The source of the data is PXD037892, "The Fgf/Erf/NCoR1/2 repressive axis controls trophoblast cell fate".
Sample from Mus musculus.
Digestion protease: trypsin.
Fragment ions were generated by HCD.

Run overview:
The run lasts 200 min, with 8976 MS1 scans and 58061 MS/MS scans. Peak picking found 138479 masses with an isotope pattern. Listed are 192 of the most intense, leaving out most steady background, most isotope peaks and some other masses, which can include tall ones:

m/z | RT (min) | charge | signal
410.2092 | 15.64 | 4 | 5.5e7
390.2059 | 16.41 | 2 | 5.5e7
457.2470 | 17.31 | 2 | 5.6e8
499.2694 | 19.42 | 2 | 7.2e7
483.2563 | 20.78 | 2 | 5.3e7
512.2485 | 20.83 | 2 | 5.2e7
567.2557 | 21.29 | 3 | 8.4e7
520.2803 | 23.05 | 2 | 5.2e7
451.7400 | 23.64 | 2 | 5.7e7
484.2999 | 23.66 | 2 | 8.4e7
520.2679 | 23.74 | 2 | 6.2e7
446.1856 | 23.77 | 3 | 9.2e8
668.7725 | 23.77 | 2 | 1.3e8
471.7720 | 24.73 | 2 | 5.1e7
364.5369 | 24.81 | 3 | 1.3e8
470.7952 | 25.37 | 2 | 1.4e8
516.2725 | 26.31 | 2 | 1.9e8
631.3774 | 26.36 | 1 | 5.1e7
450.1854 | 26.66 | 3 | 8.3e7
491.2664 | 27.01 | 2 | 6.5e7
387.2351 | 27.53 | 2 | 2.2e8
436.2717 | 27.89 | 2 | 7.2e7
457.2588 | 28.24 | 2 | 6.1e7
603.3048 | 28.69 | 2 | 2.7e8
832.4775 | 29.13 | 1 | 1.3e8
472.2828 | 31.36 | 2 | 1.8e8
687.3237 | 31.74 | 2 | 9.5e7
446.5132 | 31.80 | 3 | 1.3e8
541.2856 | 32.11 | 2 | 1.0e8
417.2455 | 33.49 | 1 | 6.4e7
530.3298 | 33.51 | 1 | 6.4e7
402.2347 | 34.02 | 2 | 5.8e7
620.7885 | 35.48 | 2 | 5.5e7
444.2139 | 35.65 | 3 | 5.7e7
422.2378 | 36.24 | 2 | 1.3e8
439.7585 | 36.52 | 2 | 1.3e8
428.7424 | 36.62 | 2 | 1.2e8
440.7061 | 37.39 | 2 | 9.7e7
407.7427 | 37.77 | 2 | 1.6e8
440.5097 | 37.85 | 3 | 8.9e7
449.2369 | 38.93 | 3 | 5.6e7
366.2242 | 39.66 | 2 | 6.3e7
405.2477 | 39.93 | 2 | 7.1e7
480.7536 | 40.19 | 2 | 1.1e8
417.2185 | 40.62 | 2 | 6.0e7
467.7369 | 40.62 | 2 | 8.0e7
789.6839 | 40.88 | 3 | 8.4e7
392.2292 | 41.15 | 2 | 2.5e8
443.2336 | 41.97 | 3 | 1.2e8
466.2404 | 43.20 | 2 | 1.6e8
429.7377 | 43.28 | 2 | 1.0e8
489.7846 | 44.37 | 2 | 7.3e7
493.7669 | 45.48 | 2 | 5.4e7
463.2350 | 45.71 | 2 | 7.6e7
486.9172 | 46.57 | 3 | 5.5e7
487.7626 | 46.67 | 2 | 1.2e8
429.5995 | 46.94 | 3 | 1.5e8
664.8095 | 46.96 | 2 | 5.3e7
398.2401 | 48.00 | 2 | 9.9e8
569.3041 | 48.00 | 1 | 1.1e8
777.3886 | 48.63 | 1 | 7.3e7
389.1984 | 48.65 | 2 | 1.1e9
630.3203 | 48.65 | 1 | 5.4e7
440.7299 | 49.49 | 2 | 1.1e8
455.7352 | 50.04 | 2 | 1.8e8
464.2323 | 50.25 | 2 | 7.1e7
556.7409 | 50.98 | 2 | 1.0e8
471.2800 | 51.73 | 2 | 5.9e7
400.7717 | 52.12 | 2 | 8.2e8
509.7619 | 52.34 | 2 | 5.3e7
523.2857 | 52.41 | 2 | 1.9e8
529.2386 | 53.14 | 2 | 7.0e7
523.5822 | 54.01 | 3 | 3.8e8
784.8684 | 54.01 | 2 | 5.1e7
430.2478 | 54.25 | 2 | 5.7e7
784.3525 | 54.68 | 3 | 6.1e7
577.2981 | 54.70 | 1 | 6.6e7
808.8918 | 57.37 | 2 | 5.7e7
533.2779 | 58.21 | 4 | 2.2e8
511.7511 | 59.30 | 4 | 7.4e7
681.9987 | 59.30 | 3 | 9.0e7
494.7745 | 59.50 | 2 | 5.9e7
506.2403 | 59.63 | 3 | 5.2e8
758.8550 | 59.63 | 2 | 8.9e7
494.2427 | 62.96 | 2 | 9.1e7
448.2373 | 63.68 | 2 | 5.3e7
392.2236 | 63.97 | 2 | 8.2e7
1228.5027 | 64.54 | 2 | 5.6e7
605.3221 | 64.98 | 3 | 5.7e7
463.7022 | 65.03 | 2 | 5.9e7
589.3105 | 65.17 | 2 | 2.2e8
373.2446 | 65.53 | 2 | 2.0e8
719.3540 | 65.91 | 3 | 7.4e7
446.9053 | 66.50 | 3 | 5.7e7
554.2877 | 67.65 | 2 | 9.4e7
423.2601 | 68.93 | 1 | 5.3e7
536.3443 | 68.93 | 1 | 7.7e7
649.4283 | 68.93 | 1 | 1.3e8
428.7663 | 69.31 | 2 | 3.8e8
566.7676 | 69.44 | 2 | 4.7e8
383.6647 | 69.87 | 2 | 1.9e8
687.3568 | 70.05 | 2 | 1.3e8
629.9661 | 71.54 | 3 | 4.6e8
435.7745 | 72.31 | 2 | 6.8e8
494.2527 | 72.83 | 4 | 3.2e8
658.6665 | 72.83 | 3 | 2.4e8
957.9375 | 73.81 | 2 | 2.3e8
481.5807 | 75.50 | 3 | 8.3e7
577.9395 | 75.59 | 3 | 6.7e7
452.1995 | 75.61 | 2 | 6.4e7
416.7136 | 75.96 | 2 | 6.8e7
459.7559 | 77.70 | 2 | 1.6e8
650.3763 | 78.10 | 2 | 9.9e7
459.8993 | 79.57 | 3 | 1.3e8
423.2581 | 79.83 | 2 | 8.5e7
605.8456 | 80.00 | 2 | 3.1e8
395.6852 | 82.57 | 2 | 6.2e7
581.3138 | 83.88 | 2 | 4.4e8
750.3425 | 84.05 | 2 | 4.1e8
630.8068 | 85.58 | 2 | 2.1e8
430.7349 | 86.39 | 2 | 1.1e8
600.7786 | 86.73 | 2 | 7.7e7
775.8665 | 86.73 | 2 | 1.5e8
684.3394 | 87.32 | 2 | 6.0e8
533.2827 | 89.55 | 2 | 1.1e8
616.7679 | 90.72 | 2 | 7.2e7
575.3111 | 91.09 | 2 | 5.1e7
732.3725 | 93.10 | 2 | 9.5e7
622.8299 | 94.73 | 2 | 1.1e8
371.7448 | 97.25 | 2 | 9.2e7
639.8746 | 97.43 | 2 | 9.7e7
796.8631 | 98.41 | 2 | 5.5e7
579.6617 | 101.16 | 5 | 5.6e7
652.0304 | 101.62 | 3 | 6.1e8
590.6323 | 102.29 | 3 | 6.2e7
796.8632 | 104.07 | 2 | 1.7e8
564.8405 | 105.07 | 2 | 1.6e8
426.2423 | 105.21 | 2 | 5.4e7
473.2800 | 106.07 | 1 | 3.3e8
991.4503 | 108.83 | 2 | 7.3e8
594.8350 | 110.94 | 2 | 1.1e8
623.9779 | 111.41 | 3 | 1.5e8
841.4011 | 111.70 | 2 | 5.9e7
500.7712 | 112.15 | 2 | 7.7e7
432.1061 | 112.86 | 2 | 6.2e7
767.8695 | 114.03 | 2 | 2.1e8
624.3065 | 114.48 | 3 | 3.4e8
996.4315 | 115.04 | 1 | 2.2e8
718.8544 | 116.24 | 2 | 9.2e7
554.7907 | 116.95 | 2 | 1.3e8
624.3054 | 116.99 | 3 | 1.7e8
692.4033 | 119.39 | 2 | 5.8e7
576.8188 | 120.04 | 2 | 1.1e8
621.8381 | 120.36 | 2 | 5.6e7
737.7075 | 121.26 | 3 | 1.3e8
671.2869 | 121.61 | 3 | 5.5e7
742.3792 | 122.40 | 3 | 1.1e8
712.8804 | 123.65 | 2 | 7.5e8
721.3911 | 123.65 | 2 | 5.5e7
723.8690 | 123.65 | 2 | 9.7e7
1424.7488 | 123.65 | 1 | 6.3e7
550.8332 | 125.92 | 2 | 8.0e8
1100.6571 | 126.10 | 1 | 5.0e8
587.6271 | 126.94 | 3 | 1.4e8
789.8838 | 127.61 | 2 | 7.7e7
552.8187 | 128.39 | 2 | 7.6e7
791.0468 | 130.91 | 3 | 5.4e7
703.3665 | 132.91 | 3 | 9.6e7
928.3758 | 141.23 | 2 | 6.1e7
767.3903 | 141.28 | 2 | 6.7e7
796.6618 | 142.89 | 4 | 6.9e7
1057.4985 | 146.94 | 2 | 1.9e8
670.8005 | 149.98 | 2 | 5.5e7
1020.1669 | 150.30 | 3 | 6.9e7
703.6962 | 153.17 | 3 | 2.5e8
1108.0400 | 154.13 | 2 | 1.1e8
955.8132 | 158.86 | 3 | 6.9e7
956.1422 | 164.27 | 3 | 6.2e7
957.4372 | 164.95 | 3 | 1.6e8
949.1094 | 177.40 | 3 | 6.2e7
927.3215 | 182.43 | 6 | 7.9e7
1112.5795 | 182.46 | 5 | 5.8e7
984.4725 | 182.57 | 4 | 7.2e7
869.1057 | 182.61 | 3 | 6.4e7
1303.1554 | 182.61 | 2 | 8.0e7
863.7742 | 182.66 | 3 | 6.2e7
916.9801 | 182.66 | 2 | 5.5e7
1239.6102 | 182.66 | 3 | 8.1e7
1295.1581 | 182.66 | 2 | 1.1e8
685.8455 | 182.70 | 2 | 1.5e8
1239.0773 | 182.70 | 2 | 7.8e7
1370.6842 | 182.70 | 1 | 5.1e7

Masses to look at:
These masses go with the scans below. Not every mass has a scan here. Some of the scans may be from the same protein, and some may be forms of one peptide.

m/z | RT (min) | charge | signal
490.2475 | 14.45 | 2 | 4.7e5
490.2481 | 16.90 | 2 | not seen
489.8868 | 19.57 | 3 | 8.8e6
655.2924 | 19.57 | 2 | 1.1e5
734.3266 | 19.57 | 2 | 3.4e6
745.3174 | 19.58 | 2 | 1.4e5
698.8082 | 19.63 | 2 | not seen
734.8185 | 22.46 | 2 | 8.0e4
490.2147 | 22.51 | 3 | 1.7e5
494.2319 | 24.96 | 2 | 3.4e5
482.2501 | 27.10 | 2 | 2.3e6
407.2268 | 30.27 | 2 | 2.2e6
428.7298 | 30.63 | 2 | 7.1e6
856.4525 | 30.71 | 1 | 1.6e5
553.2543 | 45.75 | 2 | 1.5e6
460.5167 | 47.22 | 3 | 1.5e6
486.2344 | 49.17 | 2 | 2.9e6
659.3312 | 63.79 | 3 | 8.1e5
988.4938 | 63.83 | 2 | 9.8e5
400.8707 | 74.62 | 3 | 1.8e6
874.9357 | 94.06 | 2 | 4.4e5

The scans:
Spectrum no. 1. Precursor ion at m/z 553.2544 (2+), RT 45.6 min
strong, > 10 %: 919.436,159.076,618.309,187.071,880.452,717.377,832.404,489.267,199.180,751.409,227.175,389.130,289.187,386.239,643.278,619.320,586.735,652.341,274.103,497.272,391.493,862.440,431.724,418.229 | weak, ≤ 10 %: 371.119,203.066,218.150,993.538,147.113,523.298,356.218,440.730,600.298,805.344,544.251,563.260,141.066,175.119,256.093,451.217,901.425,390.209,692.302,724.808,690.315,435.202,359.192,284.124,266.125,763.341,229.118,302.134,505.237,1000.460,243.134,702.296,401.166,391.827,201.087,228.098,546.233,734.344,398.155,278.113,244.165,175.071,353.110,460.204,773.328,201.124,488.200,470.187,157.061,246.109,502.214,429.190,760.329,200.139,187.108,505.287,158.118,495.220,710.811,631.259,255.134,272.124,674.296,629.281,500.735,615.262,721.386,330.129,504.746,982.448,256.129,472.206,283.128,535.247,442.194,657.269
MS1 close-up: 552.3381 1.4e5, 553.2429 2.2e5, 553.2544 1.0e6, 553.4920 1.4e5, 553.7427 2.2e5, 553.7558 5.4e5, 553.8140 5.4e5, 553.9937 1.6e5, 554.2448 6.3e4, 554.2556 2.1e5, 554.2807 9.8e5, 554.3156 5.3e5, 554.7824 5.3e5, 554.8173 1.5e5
Possible identities:
1. DASDVEAEAAK | 99%
Peak labels: 147.113 is y1+, 218.150 is y2+, 289.187 is y3+, 418.229 is y4+, 489.267 is y5+, 618.309 is y6+, 717.377 is y7+, 359.192 is y7++, 832.404 is y8+, 919.436 is y9+, 187.071 is b2+, 274.103 is b3+, 389.130 is b4+, 488.200 is b5+, 200.139 is y2-H2O+, 201.124 is y2-NH3+, 600.298 is y6-H2O+, 901.425 is y9-H2O+, 451.217 is y9-H2O++, 256.093 is b3-H2O+, 371.119 is b4-H2O+, 470.187 is b5-H2O+, 159.076 is a2+, 246.109 is a3+, 460.204 is a5+, 544.251 is precursor-H2O++, 175.071 is int SD-CO, 201.087 is int EA, 203.066 is int SD, 229.118 is int VE, 272.124 is int AEA, 284.124 is int SDV-H2O, 302.134 is int SDV, 330.129 is int EAE, 401.166 is int EAEA

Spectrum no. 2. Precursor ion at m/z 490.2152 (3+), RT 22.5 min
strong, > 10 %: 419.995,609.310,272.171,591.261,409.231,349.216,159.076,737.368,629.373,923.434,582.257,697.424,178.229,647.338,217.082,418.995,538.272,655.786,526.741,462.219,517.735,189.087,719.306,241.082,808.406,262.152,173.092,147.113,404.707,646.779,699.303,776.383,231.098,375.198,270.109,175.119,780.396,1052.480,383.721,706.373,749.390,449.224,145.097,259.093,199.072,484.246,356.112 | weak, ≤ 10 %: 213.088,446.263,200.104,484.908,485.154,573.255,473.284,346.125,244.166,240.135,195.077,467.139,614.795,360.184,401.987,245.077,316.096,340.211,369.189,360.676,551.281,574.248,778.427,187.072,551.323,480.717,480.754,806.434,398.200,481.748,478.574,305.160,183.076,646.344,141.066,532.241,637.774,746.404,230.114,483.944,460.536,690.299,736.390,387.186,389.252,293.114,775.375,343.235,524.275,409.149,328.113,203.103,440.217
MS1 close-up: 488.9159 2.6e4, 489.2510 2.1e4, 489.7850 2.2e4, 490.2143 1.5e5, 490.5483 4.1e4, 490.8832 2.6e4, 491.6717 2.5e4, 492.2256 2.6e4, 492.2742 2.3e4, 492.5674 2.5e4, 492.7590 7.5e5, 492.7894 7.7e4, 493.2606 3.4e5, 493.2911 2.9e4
Possible identities:
1. ASEEEDAQAQ[+0.9840]HPR | 99%
Peak labels: 175.119 is y1+, 272.171 is y2+, 409.231 is y3+, 538.272 is y4+, 609.310 is y5+, 305.160 is y5++, 737.368 is y6+, 369.189 is y6++, 808.406 is y7+, 404.707 is y7++, 923.434 is y8+, 462.219 is y8++, 1052.480 is y9+, 526.741 is y9++, 591.261 is y10++, 655.786 is y11++, 699.303 is y12++, 159.076 is b2+, 360.676 is y6-NH3++, 517.735 is y9-H2O++, 582.257 is y10-H2O++, 646.779 is y11-H2O++, 690.299 is y12-H2O++, 141.066 is b2-H2O+, 270.109 is b3-H2O+, 187.072 is int DA, 189.087 is int SE-CO, 199.072 is int SE-H2O, 200.104 is int AQ, 217.082 is int SE, 231.098 is int EE-CO, 241.082 is int EE-H2O, 245.077 is int ED, 259.093 is int EE, 328.113 is int SEE-H2O, 346.125 is int SEE

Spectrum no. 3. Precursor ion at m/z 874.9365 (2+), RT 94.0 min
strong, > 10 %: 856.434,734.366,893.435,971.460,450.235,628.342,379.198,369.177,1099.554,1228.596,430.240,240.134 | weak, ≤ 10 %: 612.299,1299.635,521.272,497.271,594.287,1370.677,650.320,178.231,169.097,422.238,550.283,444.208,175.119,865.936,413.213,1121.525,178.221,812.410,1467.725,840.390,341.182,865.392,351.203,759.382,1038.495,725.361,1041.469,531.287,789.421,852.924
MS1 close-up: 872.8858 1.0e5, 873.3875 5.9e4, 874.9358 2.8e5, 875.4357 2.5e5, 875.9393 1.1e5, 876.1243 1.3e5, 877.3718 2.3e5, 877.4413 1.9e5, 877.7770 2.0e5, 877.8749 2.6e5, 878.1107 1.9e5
Possible identities:
1. [-17.0265]-QGIPAAEKDPMPTPASR | 99%
Peak labels: 175.119 is y1+, 430.240 is y4+, 531.287 is y5+, 628.342 is y6+, 759.382 is y7+, 856.434 is y8+, 971.460 is y9+, 1099.554 is y10+, 550.283 is y10++, 1228.596 is y11+, 1299.635 is y12+, 1370.677 is y13+, 1467.725 is y14+, 734.366 is y14++, 379.198 is b4+, 450.235 is b5+, 521.272 is b6+, 650.320 is b7+, 893.435 is b9+, 1121.525 is b11+, 413.213 is y4-NH3+, 725.361 is y14-H2O++, 351.203 is a4+, 422.238 is a5+, 865.936 is precursor-H2O++, 169.097 is int PA, 240.134 is int PAA, 341.182 is int KDP, 369.177 is int PAAE, 444.208 is int AEKD, 497.271 is int PAAEK, 612.299 is int PAAEKD

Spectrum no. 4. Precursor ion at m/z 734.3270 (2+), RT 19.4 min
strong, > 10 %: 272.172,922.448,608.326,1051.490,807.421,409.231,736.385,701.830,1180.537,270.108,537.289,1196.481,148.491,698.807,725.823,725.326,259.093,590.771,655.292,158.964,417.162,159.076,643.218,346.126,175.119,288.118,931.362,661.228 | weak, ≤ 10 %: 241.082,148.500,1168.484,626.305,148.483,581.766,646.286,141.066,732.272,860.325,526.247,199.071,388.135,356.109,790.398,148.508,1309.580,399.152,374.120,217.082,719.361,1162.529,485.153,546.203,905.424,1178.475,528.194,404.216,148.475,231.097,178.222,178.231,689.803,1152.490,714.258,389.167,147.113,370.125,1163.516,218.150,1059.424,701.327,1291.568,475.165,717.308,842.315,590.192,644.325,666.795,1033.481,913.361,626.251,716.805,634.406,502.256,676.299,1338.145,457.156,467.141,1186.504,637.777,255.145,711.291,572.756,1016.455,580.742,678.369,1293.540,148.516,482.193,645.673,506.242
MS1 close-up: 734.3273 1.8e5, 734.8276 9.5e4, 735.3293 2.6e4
Compared with scan 2, the neutral mass is about 0.98 Da lighter. The peaks in common include that scan's b2+, y1+, y2+ and y3+. Moved by the same mass, divided by the ion's charge: scan 2's y4+ to 537.289, y5+ to 608.326, y6+ to 736.385, y7+ to 807.421, y7++ to 404.216.
Possible identities:
1. ASEEEDAQAQHPR | 99%
Peak labels: 175.119 is y1+, 272.172 is y2+, 409.231 is y3+, 537.289 is y4+, 608.326 is y5+, 736.385 is y6+, 807.421 is y7+, 404.216 is y7++, 922.448 is y8+, 1051.490 is y9+, 526.247 is y9++, 1180.537 is y10+, 590.771 is y10++, 1309.580 is y11+, 655.292 is y11++, 698.807 is y12++, 159.076 is b2+, 288.118 is b3+, 417.162 is b4+, 546.203 is b5+, 661.228 is b6+, 732.272 is b7+, 860.325 is b8+, 931.362 is b9+, 1059.424 is b10+, 1196.481 is b11+, 1293.540 is b12+, 255.145 is y2-NH3+, 719.361 is y6-NH3+, 790.398 is y7-NH3+, 905.424 is y8-NH3+, 1033.481 is y9-H2O+, 1162.529 is y10-H2O+, 1163.516 is y10-NH3+, 581.766 is y10-H2O++, 1291.568 is y11-H2O+, 646.286 is y11-H2O++, 689.803 is y12-H2O++, 141.066 is b2-H2O+, 270.108 is b3-H2O+, 399.152 is b4-H2O+, 528.194 is b5-H2O+, 643.218 is b6-H2O+, 714.258 is b7-H2O+, 842.315 is b8-H2O+, 913.361 is b9-H2O+, 1178.475 is b11-H2O+, 389.167 is a4+, 1168.484 is a11+, 725.326 is precursor-H2O++, 199.071 is int SE-H2O, 217.082 is int SE, 231.097 is int EE-CO, 241.082 is int EE-H2O, 259.093 is int EE, 346.126 is int SEE, 356.109 is int EED-H2O, 370.125 is int EEE-H2O, 374.120 is int EED, 388.135 is int EEE, 475.165 is int SEEE, 725.823 is precursor-H2O++ 13C

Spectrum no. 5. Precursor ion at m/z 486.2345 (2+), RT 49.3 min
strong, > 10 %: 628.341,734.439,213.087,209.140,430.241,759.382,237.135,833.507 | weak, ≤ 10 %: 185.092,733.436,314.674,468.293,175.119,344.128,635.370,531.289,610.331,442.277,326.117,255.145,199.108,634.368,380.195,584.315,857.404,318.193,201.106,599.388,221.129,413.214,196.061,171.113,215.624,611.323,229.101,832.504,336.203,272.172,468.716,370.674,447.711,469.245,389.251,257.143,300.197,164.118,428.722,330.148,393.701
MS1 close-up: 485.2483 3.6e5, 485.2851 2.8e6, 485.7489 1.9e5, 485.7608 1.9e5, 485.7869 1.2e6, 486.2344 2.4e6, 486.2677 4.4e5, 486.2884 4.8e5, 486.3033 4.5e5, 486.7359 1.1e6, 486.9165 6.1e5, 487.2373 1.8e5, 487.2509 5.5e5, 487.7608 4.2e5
Compared with scan 3, the neutral mass is about 777.40 Da lighter. Recurring here: scan 3's y1+, y4+, y5+, y6+ and y7+. Moved by the same mass: that scan's b11+ to 344.128 (b3+ here).
Possible identities:
1. DPMPTPASR | 99%
Peak labels: 175.119 is y1+, 430.241 is y4+, 215.624 is y4++, 531.289 is y5+, 628.341 is y6+, 314.674 is y6++, 759.382 is y7+, 380.195 is y7++, 428.722 is y8++, 213.087 is b2+, 344.128 is b3+, 413.214 is y4-NH3+, 257.143 is y5-H2O++, 610.331 is y6-H2O+, 326.117 is b3-H2O+, 185.092 is a2+, 171.113 is int PT-CO, 199.108 is int PT, 201.106 is int PM-CO, 229.101 is int PM, 330.148 is int MPT
Probably mixed in: HVVFIAQR, 2+, precursor 485.29. Ions: 237.135 is b2+, 336.203 is b3+, 634.368 is y5+, 733.436 is y6+, 832.504 is y7+

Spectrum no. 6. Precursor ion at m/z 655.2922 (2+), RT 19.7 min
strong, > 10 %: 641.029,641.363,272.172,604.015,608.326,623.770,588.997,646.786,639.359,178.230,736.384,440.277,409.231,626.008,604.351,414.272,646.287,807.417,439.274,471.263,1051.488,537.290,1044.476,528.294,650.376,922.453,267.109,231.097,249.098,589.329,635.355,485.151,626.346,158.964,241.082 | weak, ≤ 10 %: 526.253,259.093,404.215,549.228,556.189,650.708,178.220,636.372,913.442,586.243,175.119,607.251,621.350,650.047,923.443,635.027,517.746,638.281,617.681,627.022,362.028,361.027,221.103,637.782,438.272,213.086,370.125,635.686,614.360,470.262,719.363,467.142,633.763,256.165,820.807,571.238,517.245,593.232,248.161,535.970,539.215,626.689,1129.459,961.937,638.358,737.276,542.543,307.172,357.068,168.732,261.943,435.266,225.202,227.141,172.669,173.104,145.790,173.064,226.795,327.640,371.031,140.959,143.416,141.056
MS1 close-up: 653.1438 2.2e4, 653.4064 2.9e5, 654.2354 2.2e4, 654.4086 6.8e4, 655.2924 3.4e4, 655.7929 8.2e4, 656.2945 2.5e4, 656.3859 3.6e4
Against scan 4, the neutral mass is about 158.07 Da lighter. The two peak together, so the shorter may have broken off the longer in the ion source. Shared peaks include that scan's y4+, y5+, y6+, y7+, y7++, y8+, y9+ and y9++. Moved by the same mass: that scan's b4+ to 259.093 (b2+ here).
Possible identities:
1. EEEDAQAQHPR | 99%
Peak labels: 175.119 is y1+, 272.172 is y2+, 409.231 is y3+, 537.290 is y4+, 608.326 is y5+, 736.384 is y6+, 807.417 is y7+, 404.215 is y7++, 922.453 is y8+, 1051.488 is y9+, 526.253 is y9++, 259.093 is b2+, 719.363 is y6-NH3+, 517.245 is y9-H2O++, 241.082 is b2-H2O+, 370.125 is b3-H2O+, 485.151 is b4-H2O+, 556.189 is b5-H2O+, 231.097 is a2+, 646.287 is precursor-H2O++, 646.786 is precursor-NH3++

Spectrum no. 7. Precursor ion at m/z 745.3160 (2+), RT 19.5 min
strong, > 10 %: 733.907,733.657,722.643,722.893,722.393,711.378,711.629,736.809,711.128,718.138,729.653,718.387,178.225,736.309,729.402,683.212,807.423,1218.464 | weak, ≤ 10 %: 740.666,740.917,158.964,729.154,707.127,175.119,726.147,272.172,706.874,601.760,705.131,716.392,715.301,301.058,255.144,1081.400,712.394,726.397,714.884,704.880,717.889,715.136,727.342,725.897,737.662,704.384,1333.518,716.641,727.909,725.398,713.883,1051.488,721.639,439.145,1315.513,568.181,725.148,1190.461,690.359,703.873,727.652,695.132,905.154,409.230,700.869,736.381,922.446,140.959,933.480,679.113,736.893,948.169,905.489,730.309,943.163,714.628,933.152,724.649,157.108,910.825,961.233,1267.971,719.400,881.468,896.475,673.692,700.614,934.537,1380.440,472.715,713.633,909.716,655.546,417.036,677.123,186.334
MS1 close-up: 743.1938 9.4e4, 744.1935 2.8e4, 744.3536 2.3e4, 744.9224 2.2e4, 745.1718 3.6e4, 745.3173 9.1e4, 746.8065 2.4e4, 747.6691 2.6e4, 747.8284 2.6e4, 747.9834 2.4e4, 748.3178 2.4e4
Possible identities:
1. ASEEEDAQAQHPR, carrying a sodium ion in place of a proton (+21.982 Da) at an undetermined site | 40%
Peak labels: 175.119 is y1+, 272.172 is y2+, 409.230 is y3+, 736.381 is y6+, 807.423 is y7+, 922.446 is y8+, 1051.488 is y9+, 439.145 is b4+, 568.181 is b5+, 683.212 is b6+, 1081.400 is b10+, 1218.464 is b11+, 1315.513 is b12+, 157.108 is y1-H2O+, 255.144 is y2-NH3+, 1190.461 is a11+, 736.309 is precursor-H2O++, 736.809 is precursor-NH3++

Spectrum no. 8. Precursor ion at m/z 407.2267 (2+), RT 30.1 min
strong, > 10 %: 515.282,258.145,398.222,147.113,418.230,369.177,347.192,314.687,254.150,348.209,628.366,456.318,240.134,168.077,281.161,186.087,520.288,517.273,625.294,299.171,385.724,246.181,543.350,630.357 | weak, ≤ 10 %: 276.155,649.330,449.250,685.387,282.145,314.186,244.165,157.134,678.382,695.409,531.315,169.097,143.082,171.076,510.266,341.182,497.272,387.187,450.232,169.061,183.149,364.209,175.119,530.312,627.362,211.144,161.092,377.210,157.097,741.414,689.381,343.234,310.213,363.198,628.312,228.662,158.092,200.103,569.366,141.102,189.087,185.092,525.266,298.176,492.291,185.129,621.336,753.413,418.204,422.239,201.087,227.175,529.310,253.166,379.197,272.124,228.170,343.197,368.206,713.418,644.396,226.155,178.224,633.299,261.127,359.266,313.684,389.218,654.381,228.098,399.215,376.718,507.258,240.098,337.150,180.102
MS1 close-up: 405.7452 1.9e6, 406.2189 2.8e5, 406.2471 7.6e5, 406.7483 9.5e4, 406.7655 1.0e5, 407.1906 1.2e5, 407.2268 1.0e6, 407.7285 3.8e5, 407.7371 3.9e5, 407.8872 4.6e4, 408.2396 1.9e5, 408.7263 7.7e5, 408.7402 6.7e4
Possible identities:
1. QGIPAAEK | 99%
Peak labels: 147.113 is y1+, 276.155 is y2+, 347.192 is y3+, 418.230 is y4+, 515.282 is y5+, 258.145 is y5++, 628.366 is y6+, 314.687 is y6++, 685.387 is y7+, 343.197 is y7++, 186.087 is b2+, 299.171 is b3+, 497.272 is y5-H2O+, 168.077 is b2-H2O+, 169.061 is b2-NH3+, 281.161 is b3-H2O+, 282.145 is b3-NH3+, 379.197 is b4-NH3+, 449.250 is b5-H2O+, 450.232 is b5-NH3+, 520.288 is b6-H2O+, 649.330 is b7-H2O+, 158.092 is a2+, 398.222 is precursor-H2O++, 141.102 is int PA-CO, 143.082 is int AA, 169.097 is int PA, 183.149 is int IP-CO, 201.087 is int AE, 211.144 is int IP, 240.134 is int PAA, 272.124 is int AAE, 369.177 is int PAAE

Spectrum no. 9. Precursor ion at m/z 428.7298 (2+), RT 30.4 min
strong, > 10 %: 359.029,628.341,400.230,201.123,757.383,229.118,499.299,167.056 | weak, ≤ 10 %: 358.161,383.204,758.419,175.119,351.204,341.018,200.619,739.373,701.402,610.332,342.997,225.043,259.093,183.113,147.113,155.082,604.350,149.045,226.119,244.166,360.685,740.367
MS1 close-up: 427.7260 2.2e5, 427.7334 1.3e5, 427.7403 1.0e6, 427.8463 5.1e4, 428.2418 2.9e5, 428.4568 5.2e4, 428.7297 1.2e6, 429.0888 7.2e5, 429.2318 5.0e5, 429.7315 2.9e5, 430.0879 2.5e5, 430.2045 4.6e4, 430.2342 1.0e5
Possible identities:
1. VEEVPQR | 99%
Peak labels: 175.119 is y1+, 400.230 is y3+, 499.299 is y4+, 628.341 is y5+, 757.383 is y6+, 229.118 is b2+, 358.161 is b3+, 383.204 is y3-NH3+, 610.332 is y5-H2O+, 739.373 is y6-H2O+, 201.123 is a2+, 226.119 is int PQ, 259.093 is int EE

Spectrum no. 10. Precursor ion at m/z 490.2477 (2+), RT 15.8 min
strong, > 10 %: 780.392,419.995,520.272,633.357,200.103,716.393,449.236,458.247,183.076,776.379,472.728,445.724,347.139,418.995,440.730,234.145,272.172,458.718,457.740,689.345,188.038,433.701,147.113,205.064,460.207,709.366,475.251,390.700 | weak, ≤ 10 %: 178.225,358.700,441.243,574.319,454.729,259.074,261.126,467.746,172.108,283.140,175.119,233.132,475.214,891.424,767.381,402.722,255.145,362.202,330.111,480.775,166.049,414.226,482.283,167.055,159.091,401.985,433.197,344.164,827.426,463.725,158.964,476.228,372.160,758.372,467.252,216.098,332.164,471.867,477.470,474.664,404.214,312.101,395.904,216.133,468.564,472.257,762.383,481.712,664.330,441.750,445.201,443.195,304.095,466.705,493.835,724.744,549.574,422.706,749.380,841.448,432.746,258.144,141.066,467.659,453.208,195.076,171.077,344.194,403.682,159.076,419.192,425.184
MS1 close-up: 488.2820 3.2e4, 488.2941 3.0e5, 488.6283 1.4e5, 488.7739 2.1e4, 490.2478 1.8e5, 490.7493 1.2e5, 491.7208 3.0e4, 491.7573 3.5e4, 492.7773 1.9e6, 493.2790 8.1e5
Possible identities:
1. AQM[+15.9949]LASQSK | 99%
Peak labels: 147.113 is y1+, 234.145 is y2+, 362.202 is y3+, 449.236 is y4+, 520.272 is y5+, 633.357 is y6+, 780.392 is y7+, 390.700 is y7++, 454.729 is y8++, 200.103 is b2+, 347.139 is b3+, 216.133 is y2-H2O+, 344.194 is y3-H2O+, 716.393 is y7-CH4SO+, 762.383 is y7-H2O+, 358.700 is y7-CH4SO++, 891.424 is y8-NH3+, 445.724 is y8-H2O++, 183.076 is b2-NH3+, 283.140 is b3-CH4SO+, 330.111 is b3-NH3+, 443.195 is b4-NH3+, 172.108 is a2+, 458.247 is precursor-CH4SO++, 141.066 is int AS-H2O, 159.076 is int AS, 216.098 is int SQ, 233.132 is int M[+15.9949]L-CO, 261.126 is int M[+15.9949]L, 332.164 is int M[+15.9949]LA

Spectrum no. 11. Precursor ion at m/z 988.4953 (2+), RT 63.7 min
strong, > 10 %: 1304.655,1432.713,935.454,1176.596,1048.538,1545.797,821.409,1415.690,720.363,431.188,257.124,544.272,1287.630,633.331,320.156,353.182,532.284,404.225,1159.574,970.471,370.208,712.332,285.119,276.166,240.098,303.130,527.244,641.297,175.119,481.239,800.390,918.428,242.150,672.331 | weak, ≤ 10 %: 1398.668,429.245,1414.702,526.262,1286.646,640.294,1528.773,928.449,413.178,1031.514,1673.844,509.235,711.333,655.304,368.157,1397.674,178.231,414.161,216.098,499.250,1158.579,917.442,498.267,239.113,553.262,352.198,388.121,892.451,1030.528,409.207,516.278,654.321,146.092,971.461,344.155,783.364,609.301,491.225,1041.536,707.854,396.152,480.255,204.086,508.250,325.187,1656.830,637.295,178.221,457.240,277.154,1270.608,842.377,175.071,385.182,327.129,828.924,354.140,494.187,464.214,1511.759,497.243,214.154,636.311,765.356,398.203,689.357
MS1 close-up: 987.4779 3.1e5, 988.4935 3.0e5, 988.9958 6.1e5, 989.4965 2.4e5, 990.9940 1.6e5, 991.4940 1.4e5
Possible identities:
1. SSQQLQQQLNTSTQQTR | 99%
Peak labels: 175.119 is y1+, 276.166 is y2+, 404.225 is y3+, 532.284 is y4+, 633.331 is y5+, 720.363 is y6+, 821.409 is y7+, 935.454 is y8+, 1048.538 is y9+, 1176.596 is y10+, 1304.655 is y11+, 1432.713 is y12+, 1545.797 is y13+, 1673.844 is y14+, 175.071 is b2+, 303.130 is b3+, 431.188 is b4+, 544.272 is b5+, 672.331 is b6+, 800.390 is b7+, 928.449 is b8+, 1041.536 is b9+, 917.442 is y8-H2O+, 918.428 is y8-NH3+, 1030.528 is y9-H2O+, 1031.514 is y9-NH3+, 1158.579 is y10-H2O+, 1159.574 is y10-NH3+, 1286.646 is y11-H2O+, 1287.630 is y11-NH3+, 1414.702 is y12-H2O+, 1415.690 is y12-NH3+, 707.854 is y12-H2O++, 1528.773 is y13-NH3+, 1656.830 is y14-NH3+, 828.924 is y14-NH3++, 892.451 is y15-H2O++, 285.119 is b3-H2O+, 413.178 is b4-H2O+, 414.161 is b4-NH3+, 526.262 is b5-H2O+, 527.244 is b5-NH3+, 654.321 is b6-H2O+, 655.304 is b6-NH3+, 783.364 is b7-NH3+, 516.278 is a5+, 214.154 is int QL-CO, 216.098 is int SQ, 242.150 is int QL, 257.124 is int QQ, 344.155 is int SQQ, 370.208 is int QQL, 385.182 is int QQQ, 457.240 is int SQQL, 498.267 is int QQLQ

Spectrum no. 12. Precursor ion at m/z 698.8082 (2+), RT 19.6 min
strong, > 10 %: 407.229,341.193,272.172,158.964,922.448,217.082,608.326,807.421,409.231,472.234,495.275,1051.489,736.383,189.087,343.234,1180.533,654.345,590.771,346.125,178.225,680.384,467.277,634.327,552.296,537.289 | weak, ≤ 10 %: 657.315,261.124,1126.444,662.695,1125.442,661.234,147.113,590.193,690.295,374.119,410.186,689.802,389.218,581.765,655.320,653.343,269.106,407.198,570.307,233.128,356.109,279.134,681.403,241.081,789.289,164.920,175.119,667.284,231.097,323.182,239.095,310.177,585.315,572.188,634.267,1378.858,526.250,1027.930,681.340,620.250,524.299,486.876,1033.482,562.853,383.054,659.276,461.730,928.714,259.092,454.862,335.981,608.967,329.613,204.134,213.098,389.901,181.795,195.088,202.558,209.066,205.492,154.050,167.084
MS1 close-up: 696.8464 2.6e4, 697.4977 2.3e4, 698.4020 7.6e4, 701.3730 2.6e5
Relative to scan 4, the neutral mass is about 71.04 Da lighter. Recurring here: that scan's y5+, y6+, y7+, y8+, y9+, y9++, y10+ and y10++. Shifted by that mass: scan 4's b3+ to 217.082 (b2+ here), b4+ to 346.125 (b3+ here), b6+ to 590.193 (b5+ here), b7+ to 661.234 (b6+ here), b8+ to 789.289 (b7+ here).
Possible identities:
1. SEEEDAQAQHPR | 99%
Peak labels: 175.119 is y1+, 272.172 is y2+, 409.231 is y3+, 537.289 is y4+, 608.326 is y5+, 736.383 is y6+, 807.421 is y7+, 922.448 is y8+, 461.730 is y8++, 1051.489 is y9+, 526.250 is y9++, 1180.533 is y10+, 590.771 is y10++, 217.082 is b2+, 346.125 is b3+, 590.193 is b5+, 661.234 is b6+, 789.289 is b7+, 1125.442 is b10+, 1033.482 is y9-H2O+, 581.765 is y10-H2O++, 572.188 is b5-H2O+, 189.087 is a2+, 689.802 is precursor-H2O++, 690.295 is precursor-NH3++, 231.097 is int EE-CO, 241.081 is int EE-H2O, 259.092 is int EE, 356.109 is int EED-H2O, 374.119 is int EED, 1126.444 is b10+ 13C

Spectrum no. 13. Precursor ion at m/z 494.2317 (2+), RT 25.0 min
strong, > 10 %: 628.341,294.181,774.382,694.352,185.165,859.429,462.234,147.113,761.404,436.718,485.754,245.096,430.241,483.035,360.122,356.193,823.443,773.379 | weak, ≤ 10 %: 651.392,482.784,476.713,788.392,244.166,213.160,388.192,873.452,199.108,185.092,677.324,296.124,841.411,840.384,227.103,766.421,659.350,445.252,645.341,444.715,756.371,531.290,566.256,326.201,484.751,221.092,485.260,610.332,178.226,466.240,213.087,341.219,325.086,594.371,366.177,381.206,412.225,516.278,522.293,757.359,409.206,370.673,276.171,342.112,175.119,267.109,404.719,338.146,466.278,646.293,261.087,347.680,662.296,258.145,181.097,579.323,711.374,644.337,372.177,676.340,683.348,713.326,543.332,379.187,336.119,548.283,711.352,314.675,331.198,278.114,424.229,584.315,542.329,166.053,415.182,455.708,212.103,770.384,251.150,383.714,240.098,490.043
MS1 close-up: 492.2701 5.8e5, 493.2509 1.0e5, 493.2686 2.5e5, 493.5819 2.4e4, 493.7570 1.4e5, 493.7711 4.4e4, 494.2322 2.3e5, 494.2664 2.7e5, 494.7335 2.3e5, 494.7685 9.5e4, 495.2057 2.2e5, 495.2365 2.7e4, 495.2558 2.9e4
Relative to scan 5, this peptide measures about 15.99 Da heavier. Recurring here: that scan's b2+, y1+, y4+, y5+, y6+ and y6++. Moved by the same mass, divided by the ion's charge: that scan's b3+ to 360.122, y7++ to 388.192, y8++ to 436.718.
Possible identities:
1. DPM[+15.9949]PTPASR | 99%
Peak labels: 175.119 is y1+, 430.241 is y4+, 531.290 is y5+, 628.341 is y6+, 314.675 is y6++, 388.192 is y7++, 436.718 is y8++, 213.087 is b2+, 360.122 is b3+, 610.332 is y6-H2O+, 711.374 is y7-CH4SO+, 356.193 is y7-CH4SO++, 379.187 is y7-H2O++, 404.719 is y8-CH4SO++, 296.124 is b3-CH4SO+, 342.112 is b3-H2O+, 185.092 is a2+, 462.234 is precursor-CH4SO++
Probably mixed in: YGDGPRPPK, 2+, precursor 493.76. Ions: 147.113 is y1+, 221.092 is b2+, 244.166 is y2+, 336.119 is b3+, 341.219 is y3+, 594.371 is y5+, 646.293 is b6+, 651.392 is y6+, 766.421 is y7+, 823.443 is y8+

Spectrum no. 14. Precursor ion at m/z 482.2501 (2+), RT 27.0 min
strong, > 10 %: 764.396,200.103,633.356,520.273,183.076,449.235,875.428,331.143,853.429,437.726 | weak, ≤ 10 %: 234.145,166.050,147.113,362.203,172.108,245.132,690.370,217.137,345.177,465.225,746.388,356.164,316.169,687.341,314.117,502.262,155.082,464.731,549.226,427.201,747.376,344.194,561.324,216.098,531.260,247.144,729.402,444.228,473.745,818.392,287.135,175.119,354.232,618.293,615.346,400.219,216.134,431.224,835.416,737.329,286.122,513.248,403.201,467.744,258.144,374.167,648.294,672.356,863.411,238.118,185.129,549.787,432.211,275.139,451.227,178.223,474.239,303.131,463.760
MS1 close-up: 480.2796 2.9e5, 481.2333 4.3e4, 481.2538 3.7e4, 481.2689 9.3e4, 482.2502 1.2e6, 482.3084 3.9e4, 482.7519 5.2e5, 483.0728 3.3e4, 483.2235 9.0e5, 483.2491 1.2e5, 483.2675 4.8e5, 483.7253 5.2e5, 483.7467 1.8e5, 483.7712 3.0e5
Compared with scan 10, this peptide measures about 16.00 Da lighter. The peaks in common include scan 10's b2+, y1+, y2+, y3+, y4+, y5+ and y6+. Moved by the same mass: that scan's b3+ to 331.143, y7+ to 764.396.
Possible identities:
1. AQMLASQSK | 99%
Peak labels: 147.113 is y1+, 234.145 is y2+, 362.203 is y3+, 449.235 is y4+, 520.273 is y5+, 633.356 is y6+, 764.396 is y7+, 200.103 is b2+, 331.143 is b3+, 444.228 is b4+, 216.134 is y2-H2O+, 344.194 is y3-H2O+, 345.177 is y3-NH3+, 431.224 is y4-H2O+, 432.211 is y4-NH3+, 502.262 is y5-H2O+, 615.346 is y6-H2O+, 746.388 is y7-H2O+, 747.376 is y7-NH3+, 875.428 is y8-NH3+, 437.726 is y8-H2O++, 183.076 is b2-NH3+, 314.117 is b3-NH3+, 427.201 is b4-NH3+, 172.108 is a2+, 185.129 is int LA, 216.098 is int SQ, 217.137 is int ML-CO, 245.132 is int ML, 287.135 is int ASQ, 303.131 is int SQS, 316.169 is int MLA, 374.167 is int ASQS, 400.219 is int LASQ, 403.201 is int MLAS

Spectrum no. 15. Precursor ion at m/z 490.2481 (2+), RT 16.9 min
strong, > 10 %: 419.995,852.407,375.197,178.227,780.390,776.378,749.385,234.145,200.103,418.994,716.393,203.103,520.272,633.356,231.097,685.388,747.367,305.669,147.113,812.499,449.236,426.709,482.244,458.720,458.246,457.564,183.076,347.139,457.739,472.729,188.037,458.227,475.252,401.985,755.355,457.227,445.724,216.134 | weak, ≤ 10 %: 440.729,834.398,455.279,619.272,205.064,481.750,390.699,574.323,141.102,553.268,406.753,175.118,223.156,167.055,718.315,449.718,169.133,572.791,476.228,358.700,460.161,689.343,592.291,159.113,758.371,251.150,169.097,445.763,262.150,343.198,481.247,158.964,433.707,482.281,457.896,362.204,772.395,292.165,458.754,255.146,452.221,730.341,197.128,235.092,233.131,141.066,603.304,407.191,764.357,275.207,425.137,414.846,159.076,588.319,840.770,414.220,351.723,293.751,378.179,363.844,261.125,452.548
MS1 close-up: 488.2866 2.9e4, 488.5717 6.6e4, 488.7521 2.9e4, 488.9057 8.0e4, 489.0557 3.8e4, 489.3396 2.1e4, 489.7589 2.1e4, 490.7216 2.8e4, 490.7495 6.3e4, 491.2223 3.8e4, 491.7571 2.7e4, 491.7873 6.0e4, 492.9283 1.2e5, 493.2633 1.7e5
Same precursor as scan 10. Recurring here: scan 10's y1+, y2+, y3+, y4+, y5+, y6+, y7+ and y7++.
Possible identities:
1. AQM[+15.9949]LASQSK | 99%
Peak labels: 147.113 is y1+, 234.145 is y2+, 362.204 is y3+, 449.236 is y4+, 520.272 is y5+, 633.356 is y6+, 780.390 is y7+, 390.699 is y7++, 200.103 is b2+, 347.139 is b3+, 216.134 is y2-H2O+, 716.393 is y7-CH4SO+, 358.700 is y7-CH4SO++, 445.724 is y8-H2O++, 183.076 is b2-NH3+, 458.246 is precursor-CH4SO++

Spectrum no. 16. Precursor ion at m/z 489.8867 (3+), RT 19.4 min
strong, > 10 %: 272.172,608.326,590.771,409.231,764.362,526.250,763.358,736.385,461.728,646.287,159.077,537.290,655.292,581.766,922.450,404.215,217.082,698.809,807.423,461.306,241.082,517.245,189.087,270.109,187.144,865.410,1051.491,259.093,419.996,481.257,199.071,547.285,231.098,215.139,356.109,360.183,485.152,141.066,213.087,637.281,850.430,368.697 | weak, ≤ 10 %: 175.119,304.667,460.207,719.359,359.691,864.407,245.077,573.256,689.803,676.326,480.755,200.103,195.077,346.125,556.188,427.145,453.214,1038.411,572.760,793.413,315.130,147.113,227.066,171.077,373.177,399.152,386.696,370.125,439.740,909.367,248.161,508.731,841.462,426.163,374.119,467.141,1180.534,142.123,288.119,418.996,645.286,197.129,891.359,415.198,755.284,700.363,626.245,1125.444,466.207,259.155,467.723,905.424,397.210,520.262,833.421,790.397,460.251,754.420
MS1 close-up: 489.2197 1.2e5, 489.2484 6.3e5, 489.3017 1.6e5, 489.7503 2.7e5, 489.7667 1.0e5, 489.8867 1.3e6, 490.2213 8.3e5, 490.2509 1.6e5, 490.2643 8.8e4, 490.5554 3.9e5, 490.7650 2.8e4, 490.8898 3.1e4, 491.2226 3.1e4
Same neutral mass as scan 4, at another charge and at about the same time. The peaks in common include scan 4's y7++, y8+, y9+, y9++, y10+, y10++, y11++ and y12++.
Possible identities:
1. ASEEEDAQAQHPR | 99%
Peak labels: 175.119 is y1+, 272.172 is y2+, 409.231 is y3+, 537.290 is y4+, 608.326 is y5+, 304.667 is y5++, 736.385 is y6+, 368.697 is y6++, 807.423 is y7+, 404.215 is y7++, 922.450 is y8+, 461.728 is y8++, 1051.491 is y9+, 526.250 is y9++, 1180.534 is y10+, 590.771 is y10++, 655.292 is y11++, 698.809 is y12++, 466.207 is y12+++, 159.077 is b2+, 288.119 is b3+, 520.262 is y4-NH3+, 719.359 is y6-NH3+, 360.183 is y6-NH3++, 790.397 is y7-NH3+, 905.424 is y8-NH3+, 453.214 is y8-NH3++, 517.245 is y9-H2O++, 581.766 is y10-H2O++, 646.287 is y11-H2O++, 689.803 is y12-H2O++, 141.066 is b2-H2O+, 270.109 is b3-H2O+, 399.152 is b4-H2O+, 189.087 is int SE-CO, 199.071 is int SE-H2O, 200.103 is int AQ, 217.082 is int SE, 227.066 is int ED-H2O, 231.098 is int EE-CO, 241.082 is int EE-H2O, 245.077 is int ED, 259.093 is int EE, 315.130 is int DAQ, 346.125 is int SEE, 356.109 is int EED-H2O, 374.119 is int EED

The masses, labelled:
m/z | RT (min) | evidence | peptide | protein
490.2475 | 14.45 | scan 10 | AQM[+15.9949]LASQSK | Ankrd11
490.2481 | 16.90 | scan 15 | AQM[+15.9949]LASQSK | Ankrd11
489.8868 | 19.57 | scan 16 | ASEEEDAQAQHPR | Ankrd11
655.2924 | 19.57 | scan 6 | EEEDAQAQHPR | Ankrd11
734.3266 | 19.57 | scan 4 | ASEEEDAQAQHPR | Ankrd11
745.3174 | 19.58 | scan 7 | ASEEEDAQAQHPR + a sodium ion in place of a proton (+21.982 Da) (site open) (only a guess) | Ankrd11, if the peptide is right
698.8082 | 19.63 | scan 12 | SEEEDAQAQHPR | Ankrd11
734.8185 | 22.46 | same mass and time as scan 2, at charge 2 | ASEEEDAQAQ[+0.9840]HPR | Ankrd11
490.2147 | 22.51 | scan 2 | ASEEEDAQAQ[+0.9840]HPR | Ankrd11
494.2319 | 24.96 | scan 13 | DPM[+15.9949]PTPASR | Ankrd11
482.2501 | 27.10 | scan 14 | AQMLASQSK | Ankrd11
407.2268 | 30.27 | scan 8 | QGIPAAEK | Ankrd11
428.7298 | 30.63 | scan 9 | VEEVPQR | Ankrd11
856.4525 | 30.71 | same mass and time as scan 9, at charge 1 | VEEVPQR | Ankrd11
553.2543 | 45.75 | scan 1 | DASDVEAEAAK | Ankrd11
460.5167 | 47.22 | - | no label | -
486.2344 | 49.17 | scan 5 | DPMPTPASR | Ankrd11
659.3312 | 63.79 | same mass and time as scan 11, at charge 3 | SSQQLQQQLNTSTQQTR | Ankrd11
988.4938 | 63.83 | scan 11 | SSQQLQQQLNTSTQQTR | Ankrd11
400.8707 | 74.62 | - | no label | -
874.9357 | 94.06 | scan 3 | [-17.0265]-QGIPAAEKDPMPTPASR | Ankrd11

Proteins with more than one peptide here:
- Scans 1, 2, 3, 4, 5, 6, 8, 9, 10, 11, 12, 13, 14, 15 and 16: 10 peptides of Ankyrin repeat domain-containing protein 11 (Ankrd11, E9Q4F7). These scans cover residues 2137-2147, 2311-2317, 2323-2348, 2353-2365 and 2372-2388 of its 2643 residues. Scan 7 may belong here too.